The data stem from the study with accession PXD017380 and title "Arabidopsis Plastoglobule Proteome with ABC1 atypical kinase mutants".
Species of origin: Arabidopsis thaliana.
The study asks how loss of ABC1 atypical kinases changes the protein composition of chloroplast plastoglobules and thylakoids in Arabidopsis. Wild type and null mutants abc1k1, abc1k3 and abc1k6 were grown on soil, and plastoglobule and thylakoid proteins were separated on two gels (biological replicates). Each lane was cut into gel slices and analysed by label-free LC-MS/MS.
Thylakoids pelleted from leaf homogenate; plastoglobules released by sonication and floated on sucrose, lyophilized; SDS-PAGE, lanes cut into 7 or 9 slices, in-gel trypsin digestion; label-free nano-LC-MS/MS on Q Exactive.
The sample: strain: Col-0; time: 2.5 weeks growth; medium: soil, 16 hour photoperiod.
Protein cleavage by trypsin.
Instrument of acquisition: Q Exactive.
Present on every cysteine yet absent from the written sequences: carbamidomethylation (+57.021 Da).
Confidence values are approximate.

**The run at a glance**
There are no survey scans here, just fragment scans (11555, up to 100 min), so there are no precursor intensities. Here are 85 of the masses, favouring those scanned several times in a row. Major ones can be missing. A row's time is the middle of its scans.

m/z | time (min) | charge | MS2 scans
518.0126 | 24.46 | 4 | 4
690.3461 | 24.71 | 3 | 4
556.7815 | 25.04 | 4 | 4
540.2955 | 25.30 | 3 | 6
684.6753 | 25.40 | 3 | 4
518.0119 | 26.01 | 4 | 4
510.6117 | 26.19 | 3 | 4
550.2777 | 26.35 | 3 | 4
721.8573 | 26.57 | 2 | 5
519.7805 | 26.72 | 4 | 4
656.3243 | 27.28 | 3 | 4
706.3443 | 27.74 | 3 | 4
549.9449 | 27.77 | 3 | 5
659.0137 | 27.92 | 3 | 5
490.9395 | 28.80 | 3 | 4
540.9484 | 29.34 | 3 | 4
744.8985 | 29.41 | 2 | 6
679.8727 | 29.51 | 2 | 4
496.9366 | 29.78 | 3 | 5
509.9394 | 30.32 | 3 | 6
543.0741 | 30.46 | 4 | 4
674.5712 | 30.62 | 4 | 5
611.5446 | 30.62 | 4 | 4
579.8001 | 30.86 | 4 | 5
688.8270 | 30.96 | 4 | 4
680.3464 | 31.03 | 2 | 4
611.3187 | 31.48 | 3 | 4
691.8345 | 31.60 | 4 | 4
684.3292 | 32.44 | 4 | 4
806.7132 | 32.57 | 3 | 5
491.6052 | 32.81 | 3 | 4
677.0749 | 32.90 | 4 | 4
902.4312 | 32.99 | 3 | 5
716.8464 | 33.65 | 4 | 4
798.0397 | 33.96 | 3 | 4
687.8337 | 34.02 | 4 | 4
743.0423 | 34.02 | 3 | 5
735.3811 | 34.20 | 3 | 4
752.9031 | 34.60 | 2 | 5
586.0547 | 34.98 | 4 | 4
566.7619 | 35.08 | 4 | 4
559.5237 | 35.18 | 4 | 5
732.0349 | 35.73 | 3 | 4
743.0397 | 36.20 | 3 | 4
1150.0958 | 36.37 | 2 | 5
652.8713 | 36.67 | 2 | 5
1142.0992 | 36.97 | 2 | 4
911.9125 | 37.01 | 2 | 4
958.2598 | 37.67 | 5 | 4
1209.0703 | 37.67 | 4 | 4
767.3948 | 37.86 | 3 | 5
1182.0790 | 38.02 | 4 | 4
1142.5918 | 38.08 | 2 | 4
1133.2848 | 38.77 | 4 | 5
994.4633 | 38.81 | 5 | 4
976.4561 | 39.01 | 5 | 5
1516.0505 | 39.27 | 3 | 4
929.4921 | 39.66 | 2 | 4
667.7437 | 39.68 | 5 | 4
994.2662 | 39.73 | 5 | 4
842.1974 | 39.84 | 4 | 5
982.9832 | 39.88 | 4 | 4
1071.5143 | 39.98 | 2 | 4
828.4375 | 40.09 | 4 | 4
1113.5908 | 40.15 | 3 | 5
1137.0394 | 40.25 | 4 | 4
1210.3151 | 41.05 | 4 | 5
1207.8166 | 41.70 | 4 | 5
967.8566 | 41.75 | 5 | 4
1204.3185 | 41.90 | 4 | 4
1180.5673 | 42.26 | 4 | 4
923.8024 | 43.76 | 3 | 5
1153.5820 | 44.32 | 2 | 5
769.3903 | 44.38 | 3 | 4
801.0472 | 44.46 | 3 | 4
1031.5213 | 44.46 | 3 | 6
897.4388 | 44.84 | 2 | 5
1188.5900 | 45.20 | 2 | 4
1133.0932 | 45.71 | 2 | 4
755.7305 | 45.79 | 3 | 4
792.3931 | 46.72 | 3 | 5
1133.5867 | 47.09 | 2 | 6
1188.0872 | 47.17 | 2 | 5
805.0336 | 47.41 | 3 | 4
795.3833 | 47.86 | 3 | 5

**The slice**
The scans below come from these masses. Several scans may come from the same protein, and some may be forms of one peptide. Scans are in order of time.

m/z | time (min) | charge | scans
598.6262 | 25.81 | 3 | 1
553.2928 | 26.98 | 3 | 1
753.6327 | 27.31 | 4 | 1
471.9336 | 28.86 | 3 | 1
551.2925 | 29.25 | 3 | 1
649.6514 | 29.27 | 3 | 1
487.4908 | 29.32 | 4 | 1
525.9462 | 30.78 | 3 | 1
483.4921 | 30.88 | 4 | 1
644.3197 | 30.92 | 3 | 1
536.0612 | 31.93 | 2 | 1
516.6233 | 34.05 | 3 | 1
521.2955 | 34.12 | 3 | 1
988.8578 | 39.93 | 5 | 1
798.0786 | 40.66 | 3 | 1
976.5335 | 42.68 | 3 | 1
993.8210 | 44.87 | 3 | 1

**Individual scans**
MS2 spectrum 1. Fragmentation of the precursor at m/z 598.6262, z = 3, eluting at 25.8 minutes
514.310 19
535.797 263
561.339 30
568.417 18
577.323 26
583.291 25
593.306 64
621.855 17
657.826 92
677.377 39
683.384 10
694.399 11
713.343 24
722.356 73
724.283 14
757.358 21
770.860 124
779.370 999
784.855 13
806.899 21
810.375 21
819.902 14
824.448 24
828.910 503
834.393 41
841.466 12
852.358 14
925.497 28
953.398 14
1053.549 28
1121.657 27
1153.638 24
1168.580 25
Candidate: HVNEEDGATFYVTRR, probability 99%
Source protein: Uncharacterized protein (AXX17_At3g56830, A0A178VJL9)
Annotation: 514.310 (y4-NH3) | 535.797 (y9^2) | 593.306 (y10^2) | 657.826 (y11^2) | 677.377 (y5-NH3) | 694.399 (y5) | 713.343 (y12-H2O^2) | 722.356 (y12^2) | 724.283 (b6) | 770.860 (y13-NH3^2) | 779.370 (y13^2) | 810.375 (b14^2) | 819.902 (y14-H2O^2) | 824.448 (y6-NH3) | 828.910 (y14^2) | 841.466 (y6) | 852.358 (b8) | 925.497 (y7-NH3) | 953.398 (b9) | 1053.549 (y9-NH3) | 1168.580 (y10-NH3)

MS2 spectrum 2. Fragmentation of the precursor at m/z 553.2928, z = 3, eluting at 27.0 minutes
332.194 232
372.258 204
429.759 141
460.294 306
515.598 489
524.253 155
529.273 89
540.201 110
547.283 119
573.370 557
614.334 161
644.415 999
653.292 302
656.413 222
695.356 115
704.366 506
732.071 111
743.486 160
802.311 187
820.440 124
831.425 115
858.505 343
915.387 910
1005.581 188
Candidate: IHSGEEFDVALKNAK, probability 99%
Source protein: Thioredoxin-like protein CDSP32, chloroplastic (CDSP32, Q9SGS4)
Annotation: 332.194 (y3) | 429.759 (y8^2) | 460.294 (y4) | 515.598 (y14^3) | 524.253 (b5) | 547.283 (precursor-H2O^3) | 573.370 (y5) | 644.415 (y6) | 653.292 (b6) | 695.356 (y13-H2O^2) | 704.366 (y13^2) | 743.486 (y7) | 858.505 (y8) | 915.387 (b8) | 1005.581 (y9)

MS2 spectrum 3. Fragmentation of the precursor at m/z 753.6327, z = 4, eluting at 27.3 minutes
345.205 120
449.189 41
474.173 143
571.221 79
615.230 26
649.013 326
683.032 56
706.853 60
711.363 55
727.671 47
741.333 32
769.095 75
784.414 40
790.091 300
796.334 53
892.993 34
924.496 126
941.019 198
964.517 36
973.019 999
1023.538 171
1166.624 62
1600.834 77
Candidate: VAPNM[Oxidation]DPPQTPSAFM[Oxidation]KPRPSTPSSIPTK, probability 60%
Source protein: ATP synthase subunit delta', mitochondrial (At5g47030, Q96252), if the peptide is right
Annotation: 571.221 (internal PNM[Oxidation]DP) | 649.013 (y18^3) | 741.333 (b7) | 790.091 (y22^3) | 924.496 (y17^2) | 941.019 (y18-CH4SO^2) | 964.517 (y18-NH3^2) | 973.019 (y18^2) | 1023.538 (y19^2)

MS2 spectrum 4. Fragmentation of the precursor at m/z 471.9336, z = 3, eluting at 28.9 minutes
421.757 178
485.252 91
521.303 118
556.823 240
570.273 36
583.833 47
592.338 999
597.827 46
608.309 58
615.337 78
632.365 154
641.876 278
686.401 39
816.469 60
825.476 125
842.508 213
Candidate: MVAAAQPIPGFRR, probability 99%
Source protein: peptidylprolyl isomerase (AN1_LOCUS9475, A0A654EXL8)
Annotation: 421.757 (y7^2) | 521.303 (y9^2) | 556.823 (y10^2) | 583.833 (y11-NH3^2) | 592.338 (y11^2) | 615.337 (y5-NH3) | 632.365 (y5) | 641.876 (y12^2) | 825.476 (y7-NH3) | 842.508 (y7)

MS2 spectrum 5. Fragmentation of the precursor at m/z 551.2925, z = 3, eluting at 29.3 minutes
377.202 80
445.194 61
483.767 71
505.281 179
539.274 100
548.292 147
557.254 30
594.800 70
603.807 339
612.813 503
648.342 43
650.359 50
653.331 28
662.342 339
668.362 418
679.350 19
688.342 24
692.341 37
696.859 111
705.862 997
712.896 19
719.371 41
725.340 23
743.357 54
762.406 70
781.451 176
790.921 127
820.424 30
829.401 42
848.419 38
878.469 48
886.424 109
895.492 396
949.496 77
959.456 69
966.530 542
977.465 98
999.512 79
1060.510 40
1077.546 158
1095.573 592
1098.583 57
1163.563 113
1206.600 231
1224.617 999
Candidate: AGISVEEANIYKETK, probability 99%
Source protein: Elongation factor P (EF-P) family protein (At3g08740, A0A654F590)
Annotation: 377.202 (y3) | 445.194 (internal SVEE) | 483.767 (y8^2) | 548.292 (y9^2) | 603.807 (y10-H2O^2) | 612.813 (y10^2) | 650.359 (y5-H2O) | 653.331 (y11-H2O^2) | 662.342 (y11^2) | 668.362 (y5) | 696.859 (y12-H2O^2) | 705.862 (y12^2) | 762.406 (y13^2) | 781.451 (y6) | 790.921 (y14^2) | 878.469 (y7-NH3) | 895.492 (y7) | 949.496 (y8-NH3) | 966.530 (y8) | 1095.573 (y9) | 1206.600 (y10-H2O) | 1224.617 (y10)
Probably mixed in: VENIVVIGHSACGGIK (3+, m/z 551.63): 692.341 (y7) | 829.401 (y8) | 886.424 (y9) | 999.512 (y10) | 1098.583 (y11)

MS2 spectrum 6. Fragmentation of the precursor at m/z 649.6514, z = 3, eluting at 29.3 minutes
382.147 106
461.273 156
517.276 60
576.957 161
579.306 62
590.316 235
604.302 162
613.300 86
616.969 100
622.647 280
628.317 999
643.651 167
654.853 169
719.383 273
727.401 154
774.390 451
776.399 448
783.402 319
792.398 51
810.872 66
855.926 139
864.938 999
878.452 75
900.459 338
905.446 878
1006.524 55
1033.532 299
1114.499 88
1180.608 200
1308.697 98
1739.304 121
Candidate: M[Oxidation]AYQEKFKEWESAGVK, probability 99%
Source protein: F9L1.8 protein (FNRL, Q9XI55)
Annotation: 382.147 (b3) | 461.273 (y5) | 517.276 (y9^2) | 576.957 (y14^3) | 590.316 (y6) | 628.317 (precursor-CH4SO^3) | 643.651 (precursor-H2O^3) | 654.853 (y11^2) | 719.383 (y12^2) | 774.390 (y13-H2O^2) | 776.399 (y7) | 783.402 (y13^2) | 855.926 (y14-H2O^2) | 864.938 (y14^2) | 900.459 (y15^2) | 905.446 (y8) | 1033.532 (y9) | 1180.608 (y10) | 1308.697 (y11)

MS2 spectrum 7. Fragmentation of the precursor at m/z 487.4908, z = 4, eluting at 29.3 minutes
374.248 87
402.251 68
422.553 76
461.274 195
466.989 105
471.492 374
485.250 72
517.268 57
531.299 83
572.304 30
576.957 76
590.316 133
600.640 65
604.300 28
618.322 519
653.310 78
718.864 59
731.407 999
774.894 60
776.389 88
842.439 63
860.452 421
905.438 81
The same neutral mass as scan 6, in a different charge state and at about the same time. Shared peaks include that scan's y5, y6, y7, y8, y9^2 and y14^3.
Candidate: M[Oxidation]AYQEKFKEWESAGVK, probability 90%
Source protein: F9L1.8 protein (FNRL, Q9XI55)
Annotation: 461.274 (y5) | 471.492 (precursor-CH4SO^4) | 517.268 (y9^2) | 572.304 (y6-H2O) | 576.957 (y14^3) | 590.316 (y6) | 600.640 (y15^3) | 774.894 (y13-NH3^2) | 776.389 (y7) | 905.438 (y8)

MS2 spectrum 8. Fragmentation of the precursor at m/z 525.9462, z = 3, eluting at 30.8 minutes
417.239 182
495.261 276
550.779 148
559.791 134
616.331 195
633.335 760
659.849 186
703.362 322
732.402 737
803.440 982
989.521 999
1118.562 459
Candidate: AVSSLEWAVSEGKGR, probability 99%
Source protein: Phosphoglucan phosphatase LSF2, chloroplastic (LSF2, Q9SRK5)
Annotation: 495.261 (y9^2) | 550.779 (y10-H2O^2) | 559.791 (y10^2) | 616.331 (y11^2) | 633.335 (y6) | 659.849 (y12^2) | 703.362 (y13^2) | 732.402 (y7) | 803.440 (y8) | 989.521 (y9) | 1118.562 (y10)

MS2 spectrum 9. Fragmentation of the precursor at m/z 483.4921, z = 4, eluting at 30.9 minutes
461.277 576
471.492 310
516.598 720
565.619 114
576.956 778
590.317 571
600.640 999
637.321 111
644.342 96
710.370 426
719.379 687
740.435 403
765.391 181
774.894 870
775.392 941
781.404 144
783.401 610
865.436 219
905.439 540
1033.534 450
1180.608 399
Against scan 6, the neutral mass is about 15.99 Da lighter. The peaks in common include scan 6's y5, y6, y8, y9, y10, y12^2, y13^2 and y14^3.
Candidate: MAYQEKFKEWESAGVK, probability 99%
Source protein: F9L1.8 protein (FNRL, Q9XI55)
Annotation: 461.277 (y5) | 576.956 (y14^3) | 590.317 (y6) | 600.640 (y15^3) | 710.370 (y12-H2O^2) | 719.379 (y12^2) | 774.894 (y13-NH3^2) | 775.392 (y13-NH3^2 isotope) | 783.401 (y13^2) | 905.439 (y8) | 1033.534 (y9) | 1180.608 (y10)

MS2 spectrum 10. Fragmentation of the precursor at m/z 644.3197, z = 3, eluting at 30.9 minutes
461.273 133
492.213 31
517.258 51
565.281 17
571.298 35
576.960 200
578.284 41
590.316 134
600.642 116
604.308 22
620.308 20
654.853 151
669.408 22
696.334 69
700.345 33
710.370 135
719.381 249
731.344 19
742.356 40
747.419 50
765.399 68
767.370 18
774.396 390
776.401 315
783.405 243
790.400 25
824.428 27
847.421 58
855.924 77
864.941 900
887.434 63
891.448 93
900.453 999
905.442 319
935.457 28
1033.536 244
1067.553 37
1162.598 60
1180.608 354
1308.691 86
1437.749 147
Same neutral mass as scan 9, at another charge and at about the same time. Shared peaks include that scan's y6, y8, y9, y10, y12^2, y13^2, y14^3 and y15^3.
Candidate: MAYQEKFKEWESAGVK, probability 99%
Source protein: F9L1.8 protein (FNRL, Q9XI55)
Annotation: 461.273 (y5) | 492.213 (internal AYQE) | 576.960 (y14^3) | 578.284 (b9^2) | 590.316 (y6) | 600.642 (y15^3) | 654.853 (y11^2) | 710.370 (y12-H2O^2) | 719.381 (y12^2) | 774.396 (y13-H2O^2) | 776.401 (y7) | 783.405 (y13^2) | 855.924 (y14-H2O^2) | 864.941 (y14^2) | 887.434 (y8-H2O) | 891.448 (y15-H2O^2) | 900.453 (y15^2) | 905.442 (y8) | 1033.536 (y9) | 1162.598 (y10-H2O) | 1180.608 (y10) | 1308.691 (y11) | 1437.749 (y12)

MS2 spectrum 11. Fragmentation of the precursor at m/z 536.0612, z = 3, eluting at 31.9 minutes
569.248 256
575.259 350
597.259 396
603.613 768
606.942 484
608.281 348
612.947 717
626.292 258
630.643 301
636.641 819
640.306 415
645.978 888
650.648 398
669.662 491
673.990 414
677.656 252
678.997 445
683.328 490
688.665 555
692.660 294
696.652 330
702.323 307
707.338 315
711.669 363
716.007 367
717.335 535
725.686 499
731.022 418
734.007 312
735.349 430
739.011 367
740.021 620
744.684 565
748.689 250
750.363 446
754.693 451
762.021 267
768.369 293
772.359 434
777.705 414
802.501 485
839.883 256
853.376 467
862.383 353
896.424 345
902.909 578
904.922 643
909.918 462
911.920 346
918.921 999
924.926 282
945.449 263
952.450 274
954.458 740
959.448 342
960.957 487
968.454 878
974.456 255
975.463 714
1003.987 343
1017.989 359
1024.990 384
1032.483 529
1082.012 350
Candidate: not identified

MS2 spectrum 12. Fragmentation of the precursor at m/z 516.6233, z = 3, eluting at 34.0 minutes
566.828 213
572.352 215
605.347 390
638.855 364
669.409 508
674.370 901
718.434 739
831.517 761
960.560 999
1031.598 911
Candidate: SIAGSTAEILCGLKK, probability 99%
Source protein: F9L1.8 protein (FNRL, Q9XI55)
Annotation: 566.828 (y10^2) | 605.347 (y5) | 638.855 (y12^2) | 674.370 (y13^2) | 718.434 (y6) | 831.517 (y7) | 960.560 (y8) | 1031.598 (y9)

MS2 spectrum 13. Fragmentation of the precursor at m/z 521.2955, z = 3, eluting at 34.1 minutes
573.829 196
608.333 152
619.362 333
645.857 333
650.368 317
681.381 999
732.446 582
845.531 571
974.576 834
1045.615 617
Against scan 12, the neutral mass is about 14.02 Da heavier. Shifted by that mass: scan 12's y5 to 619.362, y6 to 732.446, y7 to 845.531, y8 to 974.576, y9 to 1045.615.
Candidate: SIAGSTAEILCGLK[Methyl]K, probability 80% or SIAGSTAEILCGLKK[Methyl], probability 5%
Source protein: F9L1.8 protein (FNRL, Q9XI55)
Annotation, taking the likeliest candidate: 573.829 (y10^2) | 619.362 (y5) | 645.857 (y12^2) | 681.381 (y13^2) | 732.446 (y6) | 845.531 (y7) | 974.576 (y8) | 1045.615 (y9)

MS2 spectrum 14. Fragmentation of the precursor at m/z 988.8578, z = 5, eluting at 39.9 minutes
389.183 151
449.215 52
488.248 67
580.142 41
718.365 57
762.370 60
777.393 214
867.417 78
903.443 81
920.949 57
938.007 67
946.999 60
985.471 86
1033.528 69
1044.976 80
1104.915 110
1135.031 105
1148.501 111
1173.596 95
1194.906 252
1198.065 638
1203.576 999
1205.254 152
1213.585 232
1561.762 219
Candidate: no reliable match

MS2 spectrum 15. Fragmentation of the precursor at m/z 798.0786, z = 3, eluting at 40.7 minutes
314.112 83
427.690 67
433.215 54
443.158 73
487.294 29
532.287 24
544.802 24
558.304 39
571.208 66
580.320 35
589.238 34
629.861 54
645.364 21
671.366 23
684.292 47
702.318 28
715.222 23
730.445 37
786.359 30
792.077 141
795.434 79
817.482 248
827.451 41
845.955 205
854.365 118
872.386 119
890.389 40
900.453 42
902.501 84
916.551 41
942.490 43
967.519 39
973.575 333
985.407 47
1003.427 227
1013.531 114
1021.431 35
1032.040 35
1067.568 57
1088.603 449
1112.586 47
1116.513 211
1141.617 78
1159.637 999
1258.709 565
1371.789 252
Candidate: QMAEEITSMLVADGVSNDKLLK, probability 99%
Source protein: F9L1.8 protein (FNRL, Q9XI55)
Annotation: 314.112 (b3-NH3) | 433.215 (internal ITSM) | 443.158 (b4-NH3) | 487.294 (y9^2) | 544.802 (y10^2) | 580.320 (y11^2) | 589.238 (b5) | 629.861 (y12^2) | 702.318 (b6) | 730.445 (y6) | 792.077 (precursor-H2O^3) | 795.434 (y15^2) | 817.482 (y7) | 845.955 (y16^2) | 872.386 (b8-H2O) | 890.389 (b8) | 902.501 (y17^2) | 916.551 (y8) | 973.575 (y9) | 1003.427 (b9-H2O) | 1021.431 (b9) | 1088.603 (y10) | 1116.513 (b10-H2O) | 1141.617 (y11-H2O) | 1159.637 (y11) | 1258.709 (y12) | 1371.789 (y13)

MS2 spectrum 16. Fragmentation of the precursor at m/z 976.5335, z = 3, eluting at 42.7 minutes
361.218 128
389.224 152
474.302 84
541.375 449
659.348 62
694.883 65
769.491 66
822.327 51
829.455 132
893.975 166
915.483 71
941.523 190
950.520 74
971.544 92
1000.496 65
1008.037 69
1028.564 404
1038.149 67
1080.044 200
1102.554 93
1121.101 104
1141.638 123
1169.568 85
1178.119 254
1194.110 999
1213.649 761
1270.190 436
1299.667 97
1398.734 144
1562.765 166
Candidate: ALGFIADEKSREVLQELSGDLDPIIAK, probability 90%
Source protein: Uncharacterized protein (AXX17_At3g56830, A0A178VJL9)
Annotation: 389.224 (b4) | 541.375 (y5) | 659.348 (b12^2) | 769.491 (y7) | 829.455 (b15^2) | 893.975 (b16^2) | 941.523 (y9) | 950.520 (b17^2) | 1028.564 (y10) | 1080.044 (b20^2) | 1141.638 (y11) | 1178.119 (y21^2) | 1194.110 (b22^2) | 1213.649 (y22^2) | 1270.190 (y23^2) | 1299.667 (b12-H2O) | 1398.734 (y13)

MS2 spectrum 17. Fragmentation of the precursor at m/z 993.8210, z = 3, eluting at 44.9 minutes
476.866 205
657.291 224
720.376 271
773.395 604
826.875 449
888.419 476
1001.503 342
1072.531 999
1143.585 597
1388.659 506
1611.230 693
Candidate: GFGFVQMSNENEVNVAIAALDGQNLEGR, probability 60%
Source protein: RNA-binding protein CP31B, chloroplastic (CP31B, Q9FGS0), if the peptide is right
Annotation: 773.395 (y7) | 888.419 (y8) | 1001.503 (y9) | 1072.531 (y10) | 1143.585 (y11)

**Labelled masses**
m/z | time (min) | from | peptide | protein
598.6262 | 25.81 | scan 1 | HVNEEDGATFYVTRR | Uncharacterized protein (A0A178VJL9)
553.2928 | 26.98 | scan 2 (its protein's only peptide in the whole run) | IHSGEEFDVALKNAK | CDSP32 (rests on one peptide)
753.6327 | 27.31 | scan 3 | VAPNM[Oxidation]DPPQTPSAFM[Oxidation]KPRPSTPSSIPTK (uncertain) | At5g47030, if the peptide is right
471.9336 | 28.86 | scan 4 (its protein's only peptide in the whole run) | MVAAAQPIPGFRR | peptidylprolyl isomerase (A0A654EXL8) (rests on one peptide)
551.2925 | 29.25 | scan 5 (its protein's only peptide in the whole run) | AGISVEEANIYKETK | Elongation factor P (EF-P) family protein (A0A654F590) (rests on one peptide)
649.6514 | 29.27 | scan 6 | M[Oxidation]AYQEKFKEWESAGVK | FNRL
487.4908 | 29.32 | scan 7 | M[Oxidation]AYQEKFKEWESAGVK | FNRL
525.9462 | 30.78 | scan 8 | AVSSLEWAVSEGKGR | LSF2
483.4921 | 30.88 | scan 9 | MAYQEKFKEWESAGVK | FNRL
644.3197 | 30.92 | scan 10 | MAYQEKFKEWESAGVK | FNRL
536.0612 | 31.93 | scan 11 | not assigned | -
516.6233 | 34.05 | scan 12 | SIAGSTAEILCGLKK | FNRL
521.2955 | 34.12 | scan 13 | SIAGSTAEILCGLK[Methyl]K (site uncertain) | FNRL
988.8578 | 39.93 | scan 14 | not assigned | -
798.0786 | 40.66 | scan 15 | QMAEEITSMLVADGVSNDKLLK | FNRL
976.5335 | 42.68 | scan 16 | ALGFIADEKSREVLQELSGDLDPIIAK | Uncharacterized protein (A0A178VJL9)
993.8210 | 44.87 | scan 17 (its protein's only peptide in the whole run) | GFGFVQMSNENEVNVAIAALDGQNLEGR (uncertain) | CP31B, if the peptide is right (rests on one peptide)

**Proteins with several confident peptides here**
- Scans 1 and 16: 2 peptides of Uncharacterized protein (AXX17_At3g56830, A0A178VJL9). These scans cover residues 176-190 and 300-326 of its 347 residues.
- Scans 6, 7, 9, 10, 12, 13 and 15: 3 peptides of F9L1.8 protein (FNRL, Q9XI55). These scans cover residues 131-145, 213-228 and 272-293 of its 295 residues.